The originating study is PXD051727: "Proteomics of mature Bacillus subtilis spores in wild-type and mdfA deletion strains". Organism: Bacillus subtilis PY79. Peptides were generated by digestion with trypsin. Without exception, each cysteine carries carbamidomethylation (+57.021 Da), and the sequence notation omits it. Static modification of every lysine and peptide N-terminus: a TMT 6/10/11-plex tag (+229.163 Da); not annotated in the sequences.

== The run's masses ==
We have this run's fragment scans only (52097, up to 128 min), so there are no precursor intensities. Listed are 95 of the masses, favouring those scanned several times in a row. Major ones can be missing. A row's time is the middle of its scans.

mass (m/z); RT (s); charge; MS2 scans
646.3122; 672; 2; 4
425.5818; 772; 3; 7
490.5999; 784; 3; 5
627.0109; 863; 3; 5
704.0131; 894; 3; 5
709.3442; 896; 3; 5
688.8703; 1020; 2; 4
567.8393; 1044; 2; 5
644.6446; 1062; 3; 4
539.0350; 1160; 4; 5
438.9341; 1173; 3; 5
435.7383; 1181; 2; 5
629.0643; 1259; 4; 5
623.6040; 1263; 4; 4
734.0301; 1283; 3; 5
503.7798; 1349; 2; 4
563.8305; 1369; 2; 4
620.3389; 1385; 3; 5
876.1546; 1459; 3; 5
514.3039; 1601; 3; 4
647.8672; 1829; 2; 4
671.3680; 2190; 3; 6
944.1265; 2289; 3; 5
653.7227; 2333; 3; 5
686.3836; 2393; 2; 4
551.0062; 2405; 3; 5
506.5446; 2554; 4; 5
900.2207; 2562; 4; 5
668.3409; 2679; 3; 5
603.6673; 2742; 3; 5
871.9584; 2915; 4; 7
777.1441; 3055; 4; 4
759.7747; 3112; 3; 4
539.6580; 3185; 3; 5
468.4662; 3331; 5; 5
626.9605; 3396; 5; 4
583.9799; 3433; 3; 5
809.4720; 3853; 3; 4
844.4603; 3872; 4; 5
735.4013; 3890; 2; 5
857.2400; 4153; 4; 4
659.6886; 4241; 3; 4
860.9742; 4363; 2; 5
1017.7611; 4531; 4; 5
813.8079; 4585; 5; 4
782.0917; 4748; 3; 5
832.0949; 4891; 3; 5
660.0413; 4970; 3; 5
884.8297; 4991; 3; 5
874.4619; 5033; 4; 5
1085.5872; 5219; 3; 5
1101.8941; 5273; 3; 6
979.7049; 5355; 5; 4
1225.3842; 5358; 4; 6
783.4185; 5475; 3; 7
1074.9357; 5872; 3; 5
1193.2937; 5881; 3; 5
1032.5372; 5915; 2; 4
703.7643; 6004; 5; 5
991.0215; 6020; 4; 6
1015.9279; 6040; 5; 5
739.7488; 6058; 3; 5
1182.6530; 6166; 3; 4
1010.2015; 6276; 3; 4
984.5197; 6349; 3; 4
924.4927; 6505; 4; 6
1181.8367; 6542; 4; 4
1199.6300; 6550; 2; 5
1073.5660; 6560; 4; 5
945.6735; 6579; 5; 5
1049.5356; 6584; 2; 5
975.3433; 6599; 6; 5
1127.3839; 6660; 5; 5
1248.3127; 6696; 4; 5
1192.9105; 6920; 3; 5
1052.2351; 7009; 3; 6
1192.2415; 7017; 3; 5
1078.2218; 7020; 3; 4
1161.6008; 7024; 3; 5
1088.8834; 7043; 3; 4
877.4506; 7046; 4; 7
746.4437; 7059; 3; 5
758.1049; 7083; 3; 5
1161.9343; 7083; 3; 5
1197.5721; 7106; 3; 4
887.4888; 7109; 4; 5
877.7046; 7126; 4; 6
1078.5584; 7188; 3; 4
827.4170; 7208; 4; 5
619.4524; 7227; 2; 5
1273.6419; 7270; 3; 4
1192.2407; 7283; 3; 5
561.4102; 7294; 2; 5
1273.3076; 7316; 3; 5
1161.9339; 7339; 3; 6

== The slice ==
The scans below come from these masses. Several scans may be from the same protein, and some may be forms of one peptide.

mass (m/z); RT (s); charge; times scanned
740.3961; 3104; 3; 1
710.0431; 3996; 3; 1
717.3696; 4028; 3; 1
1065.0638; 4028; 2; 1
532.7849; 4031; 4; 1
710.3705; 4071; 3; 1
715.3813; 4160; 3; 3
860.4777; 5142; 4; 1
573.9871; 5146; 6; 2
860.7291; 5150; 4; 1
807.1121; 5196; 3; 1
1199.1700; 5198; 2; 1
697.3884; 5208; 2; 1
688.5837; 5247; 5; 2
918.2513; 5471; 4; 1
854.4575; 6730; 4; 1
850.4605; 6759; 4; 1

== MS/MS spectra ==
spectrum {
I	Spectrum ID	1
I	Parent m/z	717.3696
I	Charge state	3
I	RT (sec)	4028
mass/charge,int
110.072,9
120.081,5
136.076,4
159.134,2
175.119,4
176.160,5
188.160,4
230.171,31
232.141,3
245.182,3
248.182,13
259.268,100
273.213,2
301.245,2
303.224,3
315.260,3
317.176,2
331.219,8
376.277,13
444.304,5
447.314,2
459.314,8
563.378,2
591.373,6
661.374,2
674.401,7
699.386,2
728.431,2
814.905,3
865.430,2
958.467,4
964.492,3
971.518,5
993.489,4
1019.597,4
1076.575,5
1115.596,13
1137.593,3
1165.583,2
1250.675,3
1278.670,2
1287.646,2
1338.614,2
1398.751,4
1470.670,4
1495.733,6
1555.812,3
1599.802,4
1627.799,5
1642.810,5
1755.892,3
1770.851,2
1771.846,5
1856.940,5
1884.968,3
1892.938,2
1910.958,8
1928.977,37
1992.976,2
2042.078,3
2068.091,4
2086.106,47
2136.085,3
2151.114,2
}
Peptide candidates:
#1 TIFHAGDTALFSDM[+15.9949]K + a sodium ion in place of a proton (+21.982 Da) (site open) (prob. 40%)
Protein: UPF0173 metal-dependent hydrolase YtkL (ytkL, Q795U4), if the peptide is right
Explained peaks: 376.277 (y(1)); 331.219 (b(1)); 444.304 (b(2)); 591.373 (b(3)); 728.431 (b(4)); 1165.583 (b(9)); 1278.670 (b(10)); 1627.799 (b(13)); 459.314 (y(2)-CH4SO); 661.374 (y(4)-CH4SO); 1287.646 (y(10)-CH4SO); 1495.733 (y(12)-CH4SO); 1642.810 (y(13)-CH4SO); 1755.892 (y(14)-CH4SO); 303.224 (a(1)); 563.378 (a(3)); 1137.593 (a(9)); 1250.675 (a(10)); 1599.802 (a(13)); 110.072 (imm H); 120.081 (imm F); 230.171 (tag ion)

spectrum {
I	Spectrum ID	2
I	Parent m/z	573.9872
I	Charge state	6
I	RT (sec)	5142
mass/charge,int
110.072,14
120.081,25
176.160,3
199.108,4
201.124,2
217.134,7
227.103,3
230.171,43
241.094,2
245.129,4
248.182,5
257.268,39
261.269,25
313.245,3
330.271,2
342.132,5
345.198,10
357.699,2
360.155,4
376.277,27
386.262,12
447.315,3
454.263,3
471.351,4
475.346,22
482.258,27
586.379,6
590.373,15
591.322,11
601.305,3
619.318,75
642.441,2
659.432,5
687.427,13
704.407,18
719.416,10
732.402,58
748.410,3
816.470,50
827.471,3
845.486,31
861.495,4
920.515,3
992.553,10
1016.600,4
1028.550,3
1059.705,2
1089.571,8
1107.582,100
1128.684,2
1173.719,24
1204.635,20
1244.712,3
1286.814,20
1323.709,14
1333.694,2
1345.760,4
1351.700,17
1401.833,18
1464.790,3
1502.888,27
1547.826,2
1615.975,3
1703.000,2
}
Peptide candidates:
#1 DHHIIFDPFLTGNSLTDIKPEDVK (prob. 99%)
Protein: UPF0173 metal-dependent hydrolase YtkL (ytkL, Q795U4)
Explained peaks: 376.277 (y(1)); 475.346 (y(2)); 590.373 (y(3)); 719.416 (y(4)); 816.470 (y(5)); 1173.719 (y(6)); 1286.814 (y(7)); 1401.833 (y(8)); 1502.888 (y(9)); 1615.975 (y(10)); 1703.000 (y(11)); 345.198 (b(1)); 482.258 (b(2)); 619.318 (b(3)); 732.402 (b(4)); 845.486 (b(5)); 992.553 (b(6)); 1107.582 (b(7)); 1204.635 (b(8)); 1351.700 (b(9)); 1464.790 (b(10)); 601.305 (b(3)-H2O); 357.699 (b(4)-H2O++); 827.471 (b(5)-H2O); 1089.571 (b(7)-H2O); 1333.694 (b(9)-H2O); 454.263 (a(2)); 591.322 (a(3)); 704.407 (a(4)); 1323.709 (a(9)); 199.108 (internal-PE-CO); 201.124 (internal-SL); 217.134 (internal-PF-CO); 227.103 (internal-PE); 245.129 (internal-PF); 342.132 (internal-PED); 360.155 (internal-FDP); 471.351 (internal-IK); 586.379 (internal-DIK); 687.427 (internal-TDIK); 110.072 (imm H); 120.081 (imm F); 230.171 (tag ion)

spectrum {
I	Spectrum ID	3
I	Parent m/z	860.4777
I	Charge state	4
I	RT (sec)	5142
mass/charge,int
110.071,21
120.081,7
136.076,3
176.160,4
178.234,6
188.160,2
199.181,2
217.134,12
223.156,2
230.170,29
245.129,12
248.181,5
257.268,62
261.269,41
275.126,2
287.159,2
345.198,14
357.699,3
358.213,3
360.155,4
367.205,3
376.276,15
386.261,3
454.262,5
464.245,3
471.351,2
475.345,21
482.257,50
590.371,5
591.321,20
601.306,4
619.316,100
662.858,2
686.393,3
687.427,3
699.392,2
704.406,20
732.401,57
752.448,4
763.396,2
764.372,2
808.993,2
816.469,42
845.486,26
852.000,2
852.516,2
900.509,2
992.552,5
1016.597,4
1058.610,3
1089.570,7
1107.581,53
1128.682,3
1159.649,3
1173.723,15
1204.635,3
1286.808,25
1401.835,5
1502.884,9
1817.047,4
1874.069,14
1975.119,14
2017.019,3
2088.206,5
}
Same neutral mass as scan 2, at another charge and at about the same time. The peaks in common include scan 2's y(1), y(2), y(3), y(5), y(6), y(7), y(8) and y(9).
Peptide candidates:
#1 DHHIIFDPFLTGNSLTDIKPEDVK (prob. 99%)
Protein: UPF0173 metal-dependent hydrolase YtkL (ytkL, Q795U4)
Explained peaks: 376.276 (y(1)); 475.345 (y(2)); 590.371 (y(3)); 816.469 (y(5)); 1173.723 (y(6)); 1286.808 (y(7)); 1401.835 (y(8)); 1502.884 (y(9)); 852.000 (y(11)++); 1817.047 (y(12)); 1874.069 (y(13)); 1975.119 (y(14)); 2088.206 (y(15)); 345.198 (b(1)); 482.257 (b(2)); 619.316 (b(3)); 732.401 (b(4)); 845.486 (b(5)); 992.552 (b(6)); 1107.581 (b(7)); 1204.635 (b(8)); 900.509 (y(12)-NH3++); 464.245 (b(2)-H2O); 601.306 (b(3)-H2O); 357.699 (b(4)-H2O++); 1089.570 (b(7)-H2O); 454.262 (a(2)); 591.321 (a(3)); 704.406 (a(4)); 217.134 (internal-PF-CO); 245.129 (internal-PF); 275.126 (internal-HH); 358.213 (internal-PFL); 360.155 (internal-FDP); 471.351 (internal-IK); 687.427 (internal-TDIK); 699.392 (internal-KPED); 110.071 (imm H); 120.081 (imm F); 230.170 (tag ion)

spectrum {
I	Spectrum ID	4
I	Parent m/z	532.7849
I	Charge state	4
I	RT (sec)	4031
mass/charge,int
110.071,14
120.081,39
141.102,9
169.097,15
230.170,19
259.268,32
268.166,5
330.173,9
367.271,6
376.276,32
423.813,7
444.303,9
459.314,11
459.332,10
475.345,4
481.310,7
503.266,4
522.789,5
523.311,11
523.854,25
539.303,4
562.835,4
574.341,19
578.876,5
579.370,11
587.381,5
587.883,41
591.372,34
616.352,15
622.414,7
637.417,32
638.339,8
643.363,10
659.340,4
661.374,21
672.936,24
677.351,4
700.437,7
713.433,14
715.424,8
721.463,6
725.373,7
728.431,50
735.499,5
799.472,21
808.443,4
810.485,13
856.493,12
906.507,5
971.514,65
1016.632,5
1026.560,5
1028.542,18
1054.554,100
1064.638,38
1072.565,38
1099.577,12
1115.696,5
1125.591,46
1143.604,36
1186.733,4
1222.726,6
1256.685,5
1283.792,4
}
Peptide candidates:
#1 TIFHAGDTALFSDM[+15.9949]K (prob. 99%)
Protein: UPF0173 metal-dependent hydrolase YtkL (ytkL, Q795U4)
Explained peaks: 376.276 (y(1)); 523.311 (y(2)); 638.339 (y(3)); 725.373 (y(4)); 444.303 (b(2)); 591.372 (b(3)); 728.431 (b(4)); 799.472 (b(5)); 856.493 (b(6)); 971.514 (b(7)); 1072.565 (b(8)); 1143.604 (b(9)); 1256.685 (b(10)); 459.314 (y(2)-CH4SO); 574.341 (y(3)-CH4SO); 661.374 (y(4)-CH4SO); 808.443 (y(5)-CH4SO); 1054.554 (b(8)-H2O); 1125.591 (b(9)-H2O); 700.437 (a(4)); 110.071 (imm H); 120.081 (imm F); 230.170 (tag ion)

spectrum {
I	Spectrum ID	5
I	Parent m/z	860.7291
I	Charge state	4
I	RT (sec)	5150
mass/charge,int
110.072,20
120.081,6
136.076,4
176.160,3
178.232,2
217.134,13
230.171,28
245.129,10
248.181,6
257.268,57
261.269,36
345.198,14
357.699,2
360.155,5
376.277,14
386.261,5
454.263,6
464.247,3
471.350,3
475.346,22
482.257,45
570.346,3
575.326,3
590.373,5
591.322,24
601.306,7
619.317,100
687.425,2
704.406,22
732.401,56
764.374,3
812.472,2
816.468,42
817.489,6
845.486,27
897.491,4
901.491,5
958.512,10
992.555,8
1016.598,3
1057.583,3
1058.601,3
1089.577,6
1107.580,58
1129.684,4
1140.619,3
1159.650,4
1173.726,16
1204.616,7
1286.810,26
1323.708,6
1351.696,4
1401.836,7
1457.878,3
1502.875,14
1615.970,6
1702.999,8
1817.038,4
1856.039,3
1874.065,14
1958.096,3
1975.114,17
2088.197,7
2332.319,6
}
Peptide candidates:
#1 DHHIIFDPFLTGNSLTDIKPEDVK with an M+1 precursor (prob. 99%)
Protein: UPF0173 metal-dependent hydrolase YtkL (ytkL, Q795U4)
Explained peaks: 376.277 (y(1)); 475.346 (y(2)); 590.373 (y(3)); 816.468 (y(5)); 1173.726 (y(6)); 1286.810 (y(7)); 1401.836 (y(8)); 1502.875 (y(9)); 1615.970 (y(10)); 1702.999 (y(11)); 1817.038 (y(12)); 1874.065 (y(13)); 1975.114 (y(14)); 2088.197 (y(15)); 2332.319 (y(17)); 345.198 (b(1)); 482.257 (b(2)); 619.317 (b(3)); 732.401 (b(4)); 845.486 (b(5)); 992.555 (b(6)); 1107.580 (b(7)); 1351.696 (b(9)); 1958.096 (y(14)-NH3); 464.247 (b(2)-H2O); 601.306 (b(3)-H2O); 357.699 (b(4)-H2O++); 1089.577 (b(7)-H2O); 454.263 (a(2)); 591.322 (a(3)); 704.406 (a(4)); 817.489 (a(5)); 1323.708 (a(9)); 217.134 (internal-PF-CO); 245.129 (internal-PF); 360.155 (internal-FDP); 471.350 (internal-IK); 687.425 (internal-TDIK); 110.072 (imm H); 120.081 (imm F); 230.171 (tag ion)

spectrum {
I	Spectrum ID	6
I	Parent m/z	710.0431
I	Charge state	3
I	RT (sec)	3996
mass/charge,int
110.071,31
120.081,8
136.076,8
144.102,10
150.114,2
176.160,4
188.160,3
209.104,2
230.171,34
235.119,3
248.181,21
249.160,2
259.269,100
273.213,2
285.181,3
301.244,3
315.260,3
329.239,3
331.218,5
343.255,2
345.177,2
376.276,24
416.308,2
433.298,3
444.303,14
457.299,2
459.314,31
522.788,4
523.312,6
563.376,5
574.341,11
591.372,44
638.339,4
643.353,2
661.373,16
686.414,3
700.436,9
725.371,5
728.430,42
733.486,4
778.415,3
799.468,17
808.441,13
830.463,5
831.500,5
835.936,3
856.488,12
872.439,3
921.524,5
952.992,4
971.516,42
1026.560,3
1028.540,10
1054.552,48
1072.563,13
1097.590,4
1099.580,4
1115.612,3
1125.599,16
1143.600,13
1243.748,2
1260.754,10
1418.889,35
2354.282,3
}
Same neutral mass as scan 4, in a different charge state. Recurring here: that scan's b(6), b(7), b(8), b(9), y(1), y(2), y(3) and y(4).
Peptide candidates:
#1 TIFHAGDTALFSDM[+15.9949]K (prob. 99%)
Protein: UPF0173 metal-dependent hydrolase YtkL (ytkL, Q795U4)
Explained peaks: 376.276 (y(1)); 523.312 (y(2)); 638.339 (y(3)); 725.371 (y(4)); 872.439 (y(5)); 331.218 (b(1)); 444.303 (b(2)); 591.372 (b(3)); 728.430 (b(4)); 799.468 (b(5)); 856.488 (b(6)); 971.516 (b(7)); 1072.563 (b(8)); 1143.600 (b(9)); 459.314 (y(2)-CH4SO); 574.341 (y(3)-CH4SO); 661.373 (y(4)-CH4SO); 808.441 (y(5)-CH4SO); 921.524 (y(6)-CH4SO); 1054.552 (b(8)-H2O); 1125.599 (b(9)-H2O); 416.308 (a(2)); 563.376 (a(3)); 700.436 (a(4)); 1115.612 (a(9)); 209.104 (internal-HA); 110.071 (imm H); 120.081 (imm F); 230.171 (tag ion)

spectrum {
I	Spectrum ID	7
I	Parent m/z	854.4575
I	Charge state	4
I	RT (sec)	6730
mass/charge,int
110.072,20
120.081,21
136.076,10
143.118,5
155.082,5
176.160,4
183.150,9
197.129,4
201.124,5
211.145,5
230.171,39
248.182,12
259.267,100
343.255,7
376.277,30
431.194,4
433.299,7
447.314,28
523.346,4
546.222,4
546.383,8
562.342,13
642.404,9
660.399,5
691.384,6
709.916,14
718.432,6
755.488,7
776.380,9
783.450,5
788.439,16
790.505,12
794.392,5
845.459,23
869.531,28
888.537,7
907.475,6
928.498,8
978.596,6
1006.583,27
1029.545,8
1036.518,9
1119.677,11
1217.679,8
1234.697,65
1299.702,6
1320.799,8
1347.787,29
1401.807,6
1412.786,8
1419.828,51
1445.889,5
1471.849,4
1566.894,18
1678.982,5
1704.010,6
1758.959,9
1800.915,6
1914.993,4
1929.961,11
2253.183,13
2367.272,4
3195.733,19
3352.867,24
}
Peptide candidates:
#1 LIGELNHIDLAFLPIGDNFTM[+15.9949]GPEDAK (prob. 99%)
Protein: UPF0173 metal-dependent hydrolase YtkL (ytkL, Q795U4)
Explained peaks: 376.277 (y(1)); 447.314 (y(2)); 562.342 (y(3)); 691.384 (y(4)); 788.439 (y(5)); 845.459 (y(6)); 343.255 (b(1)); 642.404 (b(4)); 755.488 (b(5)); 869.531 (b(6)); 1006.583 (b(7)); 1119.677 (b(8)); 1234.697 (b(9)); 1347.787 (b(10)); 709.916 (b(11)++); 783.450 (b(12)++); 1678.982 (b(13)); 928.498 (y(7)-CH4SO); 1029.545 (y(8)-CH4SO); 1217.679 (b(9)-NH3); 1401.807 (b(11)-NH3); 978.596 (a(7)); 155.082 (internal-GP); 183.150 (internal-LP-CO); 211.145 (internal-LP); 110.072 (imm H); 120.081 (imm F); 230.171 (tag ion)

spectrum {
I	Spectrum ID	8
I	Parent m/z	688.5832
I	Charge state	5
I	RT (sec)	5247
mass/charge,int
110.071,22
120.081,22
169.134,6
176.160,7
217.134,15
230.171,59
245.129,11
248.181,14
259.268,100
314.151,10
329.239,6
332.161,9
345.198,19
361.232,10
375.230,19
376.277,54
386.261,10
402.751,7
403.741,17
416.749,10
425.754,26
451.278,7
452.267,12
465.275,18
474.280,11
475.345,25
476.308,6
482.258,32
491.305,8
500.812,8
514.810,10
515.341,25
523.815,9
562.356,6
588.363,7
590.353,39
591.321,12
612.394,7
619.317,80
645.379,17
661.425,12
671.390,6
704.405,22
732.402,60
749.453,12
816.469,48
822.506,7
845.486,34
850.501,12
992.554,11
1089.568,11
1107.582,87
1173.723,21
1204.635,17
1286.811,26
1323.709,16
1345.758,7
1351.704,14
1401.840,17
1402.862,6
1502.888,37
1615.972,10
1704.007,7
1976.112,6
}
Same neutral mass as scan 2, at another charge, but 2 min later. Shared peaks include that scan's y(1), y(2), y(5), y(6), y(7), y(8), y(9) and y(10).
Peptide candidates:
#1 DHHIIFDPFLTGNSLTDIKPEDVK (prob. 99%)
Protein: UPF0173 metal-dependent hydrolase YtkL (ytkL, Q795U4)
Explained peaks: 376.277 (y(1)); 475.345 (y(2)); 816.469 (y(5)); 1173.723 (y(6)); 1286.811 (y(7)); 1401.840 (y(8)); 1502.888 (y(9)); 1615.972 (y(10)); 345.198 (b(1)); 482.258 (b(2)); 619.317 (b(3)); 732.402 (b(4)); 845.486 (b(5)); 992.554 (b(6)); 1107.582 (b(7)); 1204.635 (b(8)); 1351.704 (b(9)); 1089.568 (b(7)-H2O); 591.321 (a(3)); 704.405 (a(4)); 1323.709 (a(9)); 217.134 (internal-PF-CO); 245.129 (internal-PF); 110.071 (imm H); 120.081 (imm F); 230.171 (tag ion)

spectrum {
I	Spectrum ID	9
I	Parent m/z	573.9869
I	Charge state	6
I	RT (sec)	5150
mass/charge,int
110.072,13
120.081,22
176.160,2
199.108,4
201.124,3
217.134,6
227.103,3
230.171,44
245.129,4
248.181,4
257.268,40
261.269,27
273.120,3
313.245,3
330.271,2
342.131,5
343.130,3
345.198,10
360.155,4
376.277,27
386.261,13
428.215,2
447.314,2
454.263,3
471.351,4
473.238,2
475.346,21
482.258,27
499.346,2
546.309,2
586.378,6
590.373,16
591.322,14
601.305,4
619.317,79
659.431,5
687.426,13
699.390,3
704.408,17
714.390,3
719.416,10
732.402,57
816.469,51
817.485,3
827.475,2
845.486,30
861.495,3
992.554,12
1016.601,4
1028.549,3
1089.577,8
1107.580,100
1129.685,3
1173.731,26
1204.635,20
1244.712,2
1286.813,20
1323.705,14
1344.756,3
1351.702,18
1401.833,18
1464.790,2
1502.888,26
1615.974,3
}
The same precursor as scan 2 and at about the same time. Recurring here: scan 2's y(3), y(4), y(5), y(6), y(7), y(8), y(9) and y(10).
Peptide candidates:
#1 DHHIIFDPFLTGNSLTDIKPEDVK (prob. 99%)
Protein: UPF0173 metal-dependent hydrolase YtkL (ytkL, Q795U4)
Explained peaks: 376.277 (y(1)); 475.346 (y(2)); 590.373 (y(3)); 719.416 (y(4)); 816.469 (y(5)); 1173.731 (y(6)); 1286.813 (y(7)); 1401.833 (y(8)); 1502.888 (y(9)); 1615.974 (y(10)); 345.198 (b(1)); 482.258 (b(2)); 619.317 (b(3)); 732.402 (b(4)); 845.486 (b(5)); 992.554 (b(6)); 1107.580 (b(7)); 1204.635 (b(8)); 1351.702 (b(9)); 1464.790 (b(10)); 601.305 (b(3)-H2O); 714.390 (b(4)-H2O); 827.475 (b(5)-H2O); 1089.577 (b(7)-H2O); 454.263 (a(2)); 591.322 (a(3)); 704.408 (a(4)); 1323.705 (a(9)); 199.108 (internal-PE-CO); 201.124 (internal-SL); 217.134 (internal-PF-CO); 227.103 (internal-PE); 245.129 (internal-PF); 273.120 (internal-TGN); 342.131 (internal-PED); 360.155 (internal-FDP); 471.351 (internal-IK); 473.238 (internal-IFDP); 586.378 (internal-DIK); 687.426 (internal-TDIK); 699.390 (internal-KPED); 110.072 (imm H); 120.081 (imm F); 230.171 (tag ion)

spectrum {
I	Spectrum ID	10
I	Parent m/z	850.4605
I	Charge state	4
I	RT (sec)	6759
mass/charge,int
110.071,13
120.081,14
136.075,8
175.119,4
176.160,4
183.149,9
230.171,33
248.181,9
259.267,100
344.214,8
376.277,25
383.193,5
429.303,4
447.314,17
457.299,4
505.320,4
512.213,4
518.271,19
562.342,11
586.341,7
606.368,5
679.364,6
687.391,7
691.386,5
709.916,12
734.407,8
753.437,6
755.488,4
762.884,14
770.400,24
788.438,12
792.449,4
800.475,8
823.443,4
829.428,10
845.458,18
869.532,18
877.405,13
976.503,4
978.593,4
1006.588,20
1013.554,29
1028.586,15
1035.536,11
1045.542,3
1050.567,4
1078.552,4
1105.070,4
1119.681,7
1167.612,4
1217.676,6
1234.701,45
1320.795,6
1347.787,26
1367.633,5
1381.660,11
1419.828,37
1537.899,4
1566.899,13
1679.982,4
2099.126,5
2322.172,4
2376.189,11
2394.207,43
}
Compared with scan 7, the neutral mass is about 15.99 Da lighter. Recurring here: that scan's b(10), b(11)++, y(1), y(2), y(3), y(4), y(5) and y(6).
Peptide candidates:
#1 LIGELNHIDLAFLPIGDNFTMGPEDAK (prob. 99%)
Protein: UPF0173 metal-dependent hydrolase YtkL (ytkL, Q795U4)
Explained peaks: 376.277 (y(1)); 447.314 (y(2)); 562.342 (y(3)); 691.386 (y(4)); 788.438 (y(5)); 845.458 (y(6)); 976.503 (y(7)); 755.488 (b(5)); 869.532 (b(6)); 1006.588 (b(7)); 1119.681 (b(8)); 1234.701 (b(9)); 1347.787 (b(10)); 709.916 (b(11)++); 429.303 (y(2)-H2O); 2376.189 (y(20)-NH3); 1217.676 (b(9)-NH3); 978.593 (a(7)); 383.193 (internal-PIGD); 110.071 (imm H); 120.081 (imm F); 230.171 (tag ion)

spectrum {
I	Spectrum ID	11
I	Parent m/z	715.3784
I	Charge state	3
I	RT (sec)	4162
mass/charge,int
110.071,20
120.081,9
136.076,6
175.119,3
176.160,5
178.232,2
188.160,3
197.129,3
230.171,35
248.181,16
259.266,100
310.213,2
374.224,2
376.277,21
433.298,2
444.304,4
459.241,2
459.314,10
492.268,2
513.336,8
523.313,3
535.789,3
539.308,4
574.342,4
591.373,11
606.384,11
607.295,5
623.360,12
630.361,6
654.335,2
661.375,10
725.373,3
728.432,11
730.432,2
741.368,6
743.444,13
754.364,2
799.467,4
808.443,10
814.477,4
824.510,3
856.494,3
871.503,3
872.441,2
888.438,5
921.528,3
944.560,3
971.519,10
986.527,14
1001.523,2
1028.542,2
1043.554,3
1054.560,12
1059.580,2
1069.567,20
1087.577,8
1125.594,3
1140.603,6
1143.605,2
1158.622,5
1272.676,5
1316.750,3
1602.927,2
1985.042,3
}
Relative to scan 4, this peptide measures about 16.00 Da heavier. The peaks in common include that scan's b(2), b(3), b(4), b(5), b(6), b(7), b(9) and y(1). Moved by the same mass: scan 4's y(2) to 539.308, y(3) to 654.335, y(4) to 741.368.
Peptide candidates:
#1 TIFHAGDTALFSDM[+31.9898]K (prob. 90%)
Protein: UPF0173 metal-dependent hydrolase YtkL (ytkL, Q795U4)
Explained peaks: 376.277 (y(1)); 539.308 (y(2)); 654.335 (y(3)); 741.368 (y(4)); 888.438 (y(5)); 1001.523 (y(6)); 444.304 (b(2)); 591.373 (b(3)); 728.432 (b(4)); 799.467 (b(5)); 856.494 (b(6)); 971.519 (b(7)); 1143.605 (b(9)); 1054.560 (b(8)-H2O); 1125.594 (b(9)-H2O); 110.071 (imm H); 120.081 (imm F); 230.171 (tag ion)

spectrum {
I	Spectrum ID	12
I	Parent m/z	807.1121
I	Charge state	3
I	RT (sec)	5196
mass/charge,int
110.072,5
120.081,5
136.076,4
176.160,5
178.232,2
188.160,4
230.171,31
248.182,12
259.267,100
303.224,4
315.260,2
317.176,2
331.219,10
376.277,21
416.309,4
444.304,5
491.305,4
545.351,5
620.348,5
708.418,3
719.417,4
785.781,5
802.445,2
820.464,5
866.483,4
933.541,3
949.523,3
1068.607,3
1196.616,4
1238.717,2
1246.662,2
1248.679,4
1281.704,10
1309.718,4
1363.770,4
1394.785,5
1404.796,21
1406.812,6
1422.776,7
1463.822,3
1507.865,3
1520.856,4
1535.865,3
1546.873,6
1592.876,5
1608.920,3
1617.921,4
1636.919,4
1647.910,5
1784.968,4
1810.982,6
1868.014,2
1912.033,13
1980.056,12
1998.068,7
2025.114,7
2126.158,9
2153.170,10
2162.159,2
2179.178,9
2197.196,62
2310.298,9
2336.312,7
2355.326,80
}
Peptide candidates: no confident match

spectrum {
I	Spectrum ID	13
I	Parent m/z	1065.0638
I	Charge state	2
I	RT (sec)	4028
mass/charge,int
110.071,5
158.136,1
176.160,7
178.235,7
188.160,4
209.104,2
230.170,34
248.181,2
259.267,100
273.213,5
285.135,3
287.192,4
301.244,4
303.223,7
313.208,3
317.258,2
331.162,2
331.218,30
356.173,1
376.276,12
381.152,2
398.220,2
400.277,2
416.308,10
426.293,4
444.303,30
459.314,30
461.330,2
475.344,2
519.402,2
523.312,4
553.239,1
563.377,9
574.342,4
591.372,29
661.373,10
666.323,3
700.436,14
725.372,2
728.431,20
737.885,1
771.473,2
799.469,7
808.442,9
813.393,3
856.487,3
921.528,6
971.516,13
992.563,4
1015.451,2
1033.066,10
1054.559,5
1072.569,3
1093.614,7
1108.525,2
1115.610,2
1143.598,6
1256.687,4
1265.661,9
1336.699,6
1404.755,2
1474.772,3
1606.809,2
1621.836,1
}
Peptide candidates:
#1 TIFHAGDTALFSDM[+15.9949]K with an M+1 precursor (prob. 99%)
Protein: UPF0173 metal-dependent hydrolase YtkL (ytkL, Q795U4)
Explained peaks: 376.276 (y(1)); 523.312 (y(2)); 725.372 (y(4)); 331.218 (b(1)); 444.303 (b(2)); 591.372 (b(3)); 728.431 (b(4)); 799.469 (b(5)); 856.487 (b(6)); 971.516 (b(7)); 1072.569 (b(8)); 1143.598 (b(9)); 1256.687 (b(10)); 459.314 (y(2)-CH4SO); 574.342 (y(3)-CH4SO); 661.373 (y(4)-CH4SO); 808.442 (y(5)-CH4SO); 921.528 (y(6)-CH4SO); 992.563 (y(7)-CH4SO); 1093.614 (y(8)-CH4SO); 1265.661 (y(10)-CH4SO); 1336.699 (y(11)-CH4SO); 426.293 (b(2)-H2O); 1054.559 (b(8)-H2O); 303.223 (a(1)); 416.308 (a(2)); 563.377 (a(3)); 700.436 (a(4)); 771.473 (a(5)); 1115.610 (a(9)); 356.173 (internal-FHA); 381.152 (internal-HAGD); 398.220 (internal-IFH); 110.071 (imm H); 230.170 (tag ion)

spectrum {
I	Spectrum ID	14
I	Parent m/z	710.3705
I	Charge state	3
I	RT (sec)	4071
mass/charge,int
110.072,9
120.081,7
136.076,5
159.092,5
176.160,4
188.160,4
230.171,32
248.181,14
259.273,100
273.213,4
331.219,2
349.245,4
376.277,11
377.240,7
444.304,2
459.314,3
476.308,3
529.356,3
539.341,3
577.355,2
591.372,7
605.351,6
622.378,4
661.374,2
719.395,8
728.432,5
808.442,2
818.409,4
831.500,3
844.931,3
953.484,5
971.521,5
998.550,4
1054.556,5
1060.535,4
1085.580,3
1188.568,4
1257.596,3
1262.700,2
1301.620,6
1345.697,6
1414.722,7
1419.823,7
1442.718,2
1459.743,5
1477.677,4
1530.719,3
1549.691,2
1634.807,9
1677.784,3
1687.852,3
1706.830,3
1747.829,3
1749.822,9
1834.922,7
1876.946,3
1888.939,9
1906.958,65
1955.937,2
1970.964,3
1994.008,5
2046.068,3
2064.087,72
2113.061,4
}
Peptide candidates:
#1 TIFHAGDTALFSDM[+15.9949]K with an M+1 precursor (prob. 40%)
Protein: UPF0173 metal-dependent hydrolase YtkL (ytkL, Q795U4), if the peptide is right
Explained peaks: 376.277 (y(1)); 331.219 (b(1)); 444.304 (b(2)); 591.372 (b(3)); 728.432 (b(4)); 971.521 (b(7)); 459.314 (y(2)-CH4SO); 661.374 (y(4)-CH4SO); 808.442 (y(5)-CH4SO); 1054.556 (b(8)-H2O); 110.072 (imm H); 120.081 (imm F); 230.171 (tag ion)

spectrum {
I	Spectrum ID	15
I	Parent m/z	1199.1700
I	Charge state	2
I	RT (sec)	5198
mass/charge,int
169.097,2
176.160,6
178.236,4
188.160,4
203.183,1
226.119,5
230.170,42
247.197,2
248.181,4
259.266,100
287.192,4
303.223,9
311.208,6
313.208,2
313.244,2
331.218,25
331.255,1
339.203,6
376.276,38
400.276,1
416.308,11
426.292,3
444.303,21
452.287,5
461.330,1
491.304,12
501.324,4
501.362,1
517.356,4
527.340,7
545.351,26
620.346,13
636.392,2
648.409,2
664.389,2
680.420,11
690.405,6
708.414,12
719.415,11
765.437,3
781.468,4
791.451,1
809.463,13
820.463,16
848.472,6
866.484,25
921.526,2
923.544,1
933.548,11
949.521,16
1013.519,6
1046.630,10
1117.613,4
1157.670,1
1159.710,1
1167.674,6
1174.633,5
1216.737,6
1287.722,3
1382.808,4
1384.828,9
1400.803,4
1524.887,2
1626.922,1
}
Peptide candidates:
#1 TITYTGM[+15.9949]PAGILLTVEDK (prob. 99%)
Protein: UPF0173 metal-dependent hydrolase YtkL (ytkL, Q795U4)
Explained peaks: 376.276 (y(1)); 491.304 (y(2)); 620.346 (y(3)); 719.415 (y(4)); 820.463 (y(5)); 933.548 (y(6)); 1046.630 (y(7)); 1159.710 (y(8)); 1216.737 (y(9)); 1384.828 (y(11)); 331.218 (b(1)); 444.303 (b(2)); 545.351 (b(3)); 708.414 (b(4)); 809.463 (b(5)); 866.484 (b(6)); 1013.519 (b(7)); 1524.887 (y(13)-CH4SO); 426.292 (b(2)-H2O); 527.340 (b(3)-H2O); 690.405 (b(4)-H2O); 791.451 (b(5)-H2O); 848.472 (b(6)-H2O); 949.521 (b(7)-CH4SO); 1117.613 (b(9)-CH4SO); 1174.633 (b(10)-CH4SO); 1287.722 (b(11)-CH4SO); 1400.803 (b(12)-CH4SO); 303.223 (a(1)); 416.308 (a(2)); 517.356 (a(3)); 680.420 (a(4)); 781.468 (a(5)); 169.097 (internal-PA); 226.119 (internal-PAG); 339.203 (internal-PAGI); 452.287 (internal-PAGIL); 230.170 (tag ion)

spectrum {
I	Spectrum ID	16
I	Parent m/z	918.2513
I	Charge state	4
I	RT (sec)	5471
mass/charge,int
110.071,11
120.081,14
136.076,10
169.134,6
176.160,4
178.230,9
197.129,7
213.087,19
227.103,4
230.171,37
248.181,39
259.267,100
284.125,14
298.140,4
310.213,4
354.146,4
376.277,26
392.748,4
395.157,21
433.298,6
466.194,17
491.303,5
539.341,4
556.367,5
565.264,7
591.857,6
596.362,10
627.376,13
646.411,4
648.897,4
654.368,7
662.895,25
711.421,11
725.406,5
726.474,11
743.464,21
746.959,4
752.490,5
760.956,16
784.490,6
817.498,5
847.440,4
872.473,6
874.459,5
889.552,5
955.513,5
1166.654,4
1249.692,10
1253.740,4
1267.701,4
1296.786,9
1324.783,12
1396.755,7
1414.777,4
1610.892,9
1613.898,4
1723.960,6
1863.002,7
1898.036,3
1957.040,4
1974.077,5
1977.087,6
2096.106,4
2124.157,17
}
Peptide candidates:
#1 QVVPVHYNTFPVIEQDPEAFADSLPGGVGK with an M+1 precursor (prob. 90%)
Protein: UPF0173 metal-dependent hydrolase YtkL (ytkL, Q795U4)
Explained peaks: 376.277 (y(1)); 433.298 (y(2)); 646.411 (y(5)); 743.464 (y(6)); 556.367 (b(3)); 752.490 (b(5)); 889.552 (b(6)); 1166.654 (b(8)); 1267.701 (b(9)); 1414.777 (b(10)); 1610.892 (b(12)); 2096.106 (b(16)); 539.341 (b(3)-NH3); 1249.692 (b(9)-H2O); 1396.755 (b(10)-H2O); 298.140 (internal-PEA); 310.213 (internal-PVI); 110.071 (imm H); 120.081 (imm F); 136.076 (imm Y); 230.171 (tag ion)

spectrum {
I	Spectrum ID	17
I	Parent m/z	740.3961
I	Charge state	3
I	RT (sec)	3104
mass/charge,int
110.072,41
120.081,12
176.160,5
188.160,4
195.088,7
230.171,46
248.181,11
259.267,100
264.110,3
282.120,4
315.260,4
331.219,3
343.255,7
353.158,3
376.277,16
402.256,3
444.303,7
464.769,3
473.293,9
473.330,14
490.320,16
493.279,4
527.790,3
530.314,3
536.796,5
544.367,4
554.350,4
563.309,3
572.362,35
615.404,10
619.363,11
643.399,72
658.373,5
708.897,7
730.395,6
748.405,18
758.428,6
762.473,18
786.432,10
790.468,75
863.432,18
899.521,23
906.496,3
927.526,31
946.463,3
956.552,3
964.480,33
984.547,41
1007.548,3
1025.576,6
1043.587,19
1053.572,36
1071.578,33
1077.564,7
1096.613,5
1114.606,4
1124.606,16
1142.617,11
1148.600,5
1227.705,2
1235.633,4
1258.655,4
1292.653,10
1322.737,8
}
Peptide candidates:
#1 LTQAFHGSAITDEENK (prob. 99%)
Protein: UPF0173 metal-dependent hydrolase YtkL (ytkL, Q795U4)
Explained peaks: 376.277 (y(1)); 490.320 (y(2)); 619.363 (y(3)); 748.405 (y(4)); 863.432 (y(5)); 964.480 (y(6)); 1077.564 (y(7)); 1148.600 (y(8)); 1235.633 (y(9)); 1292.653 (y(10)); 343.255 (b(1)); 444.303 (b(2)); 572.362 (b(3)); 643.399 (b(4)); 790.468 (b(5)); 927.526 (b(6)); 984.547 (b(7)); 1071.578 (b(8)); 1142.617 (b(9)); 473.293 (y(2)-NH3); 730.395 (y(4)-H2O); 946.463 (y(6)-H2O); 554.350 (b(3)-H2O); 1053.572 (b(8)-H2O); 1124.606 (b(9)-H2O); 315.260 (a(1)); 544.367 (a(3)); 615.404 (a(4)); 762.473 (a(5)); 956.552 (a(7)); 1043.587 (a(8)); 195.088 (internal-HG); 264.110 (internal-HGS-H2O); 282.120 (internal-HGS); 353.158 (internal-HGSA); 110.072 (imm H); 120.081 (imm F); 230.171 (tag ion)

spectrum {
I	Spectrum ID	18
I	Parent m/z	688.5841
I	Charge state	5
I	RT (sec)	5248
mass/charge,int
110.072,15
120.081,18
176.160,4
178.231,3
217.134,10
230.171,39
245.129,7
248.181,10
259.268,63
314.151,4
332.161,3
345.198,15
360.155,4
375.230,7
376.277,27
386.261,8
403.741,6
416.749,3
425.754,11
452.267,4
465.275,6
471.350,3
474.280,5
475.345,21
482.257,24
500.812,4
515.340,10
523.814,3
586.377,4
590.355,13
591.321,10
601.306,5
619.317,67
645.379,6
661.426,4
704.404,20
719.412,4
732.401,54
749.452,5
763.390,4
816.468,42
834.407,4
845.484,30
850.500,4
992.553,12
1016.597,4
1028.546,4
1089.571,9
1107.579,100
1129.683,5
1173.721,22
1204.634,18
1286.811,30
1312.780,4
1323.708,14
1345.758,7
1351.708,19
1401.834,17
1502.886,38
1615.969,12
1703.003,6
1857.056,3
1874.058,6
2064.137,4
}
The same neutral mass as scan 3, at another charge, but 2 min later. The peaks in common include that scan's y(1), y(2), y(5), y(6), y(7), y(8), y(9) and y(13).
Peptide candidates:
#1 DHHIIFDPFLTGNSLTDIKPEDVK (prob. 99%)
Protein: UPF0173 metal-dependent hydrolase YtkL (ytkL, Q795U4)
Explained peaks: 376.277 (y(1)); 475.345 (y(2)); 719.412 (y(4)); 816.468 (y(5)); 1173.721 (y(6)); 1286.811 (y(7)); 1401.834 (y(8)); 1502.886 (y(9)); 1615.969 (y(10)); 1703.003 (y(11)); 1874.058 (y(13)); 345.198 (b(1)); 482.257 (b(2)); 619.317 (b(3)); 732.401 (b(4)); 845.484 (b(5)); 992.553 (b(6)); 1107.579 (b(7)); 1204.634 (b(8)); 1351.708 (b(9)); 1857.056 (y(13)-NH3); 601.306 (b(3)-H2O); 1089.571 (b(7)-H2O); 591.321 (a(3)); 704.404 (a(4)); 1323.708 (a(9)); 217.134 (internal-PF-CO); 245.129 (internal-PF); 360.155 (internal-FDP); 471.350 (internal-IK); 586.377 (internal-DIK); 110.072 (imm H); 120.081 (imm F); 230.171 (tag ion)

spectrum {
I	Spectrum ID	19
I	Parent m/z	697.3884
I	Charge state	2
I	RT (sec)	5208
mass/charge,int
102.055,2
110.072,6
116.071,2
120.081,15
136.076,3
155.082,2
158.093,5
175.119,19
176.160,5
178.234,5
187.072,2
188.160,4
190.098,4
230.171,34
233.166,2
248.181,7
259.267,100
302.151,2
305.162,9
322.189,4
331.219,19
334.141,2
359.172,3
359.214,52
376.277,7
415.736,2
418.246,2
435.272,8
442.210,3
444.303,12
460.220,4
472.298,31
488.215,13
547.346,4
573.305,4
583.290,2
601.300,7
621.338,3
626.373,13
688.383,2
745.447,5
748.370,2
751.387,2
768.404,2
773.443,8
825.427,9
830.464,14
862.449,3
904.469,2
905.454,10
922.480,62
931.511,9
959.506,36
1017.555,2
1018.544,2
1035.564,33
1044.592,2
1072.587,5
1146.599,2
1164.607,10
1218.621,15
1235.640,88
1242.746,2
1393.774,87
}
Peptide candidates:
#1 ELPGFGEIFR (prob. 99%)
Protein: Molybdenum cofactor biosynthesis protein B (moaB, O34457)
Explained peaks: 175.119 (y(1)); 322.189 (y(2)); 435.272 (y(3)); 621.338 (y(5)); 768.404 (y(6)); 825.427 (y(7)); 922.480 (y(8)); 1035.564 (y(9)); 359.214 (b(1)); 472.298 (b(2)); 626.373 (b(4)); 773.443 (b(5)); 830.464 (b(6)); 959.506 (b(7)); 1072.587 (b(8)); 158.093 (y(1)-NH3); 305.162 (y(2)-NH3); 418.246 (y(3)-NH3); 904.469 (y(8)-H2O); 905.454 (y(8)-NH3); 1017.555 (y(9)-H2O); 1018.544 (y(9)-NH3); 331.219 (a(1)); 444.303 (a(2)); 745.447 (a(5)); 931.511 (a(7)); 1044.592 (a(8)); 688.383 (prec-H2O++); 1393.774 (prec); 155.082 (internal-PG); 187.072 (internal-GE); 302.151 (internal-PGF); 334.141 (internal-FGE); 359.172 (internal-PGFG); 488.215 (internal-PGFGE); 601.300 (internal-PGFGEI); 102.055 (imm E); 120.081 (imm F); 230.171 (tag ion)

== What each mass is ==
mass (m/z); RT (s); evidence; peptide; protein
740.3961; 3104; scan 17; LTQAFHGSAITDEENK; ytkL
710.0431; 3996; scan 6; TIFHAGDTALFSDM[+15.9949]K; ytkL
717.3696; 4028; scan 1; TIFHAGDTALFSDM[+15.9949]K + a sodium ion in place of a proton (+21.982 Da) (site open) (only a guess); ytkL, if the peptide is right
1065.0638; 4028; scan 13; TIFHAGDTALFSDM[+15.9949]K with an M+1 precursor; ytkL
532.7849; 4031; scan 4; TIFHAGDTALFSDM[+15.9949]K; ytkL
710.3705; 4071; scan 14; TIFHAGDTALFSDM[+15.9949]K with an M+1 precursor (only a guess); ytkL, if the peptide is right
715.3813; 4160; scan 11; TIFHAGDTALFSDM[+31.9898]K; ytkL
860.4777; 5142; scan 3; DHHIIFDPFLTGNSLTDIKPEDVK; ytkL
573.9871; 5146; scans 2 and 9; DHHIIFDPFLTGNSLTDIKPEDVK; ytkL
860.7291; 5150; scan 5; DHHIIFDPFLTGNSLTDIKPEDVK with an M+1 precursor; ytkL
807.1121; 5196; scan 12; unassigned; -
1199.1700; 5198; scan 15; TITYTGM[+15.9949]PAGILLTVEDK; ytkL
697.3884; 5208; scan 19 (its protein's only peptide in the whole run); ELPGFGEIFR; moaB (rests on one peptide)
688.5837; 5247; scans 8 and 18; DHHIIFDPFLTGNSLTDIKPEDVK; ytkL
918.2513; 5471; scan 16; QVVPVHYNTFPVIEQDPEAFADSLPGGVGK with an M+1 precursor; ytkL
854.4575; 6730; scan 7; LIGELNHIDLAFLPIGDNFTM[+15.9949]GPEDAK; ytkL
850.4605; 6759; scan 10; LIGELNHIDLAFLPIGDNFTMGPEDAK; ytkL

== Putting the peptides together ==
- Scans 2, 3, 4, 5, 6, 7, 8, 9, 10, 11, 13, 15, 16, 17 and 18: 6 peptides of UPF0173 metal-dependent hydrolase YtkL (ytkL, Q795U4). These scans cover residues 17-40, 103-178 and 188-217 of its 227 residues. Scans 1 and 14 may belong here too.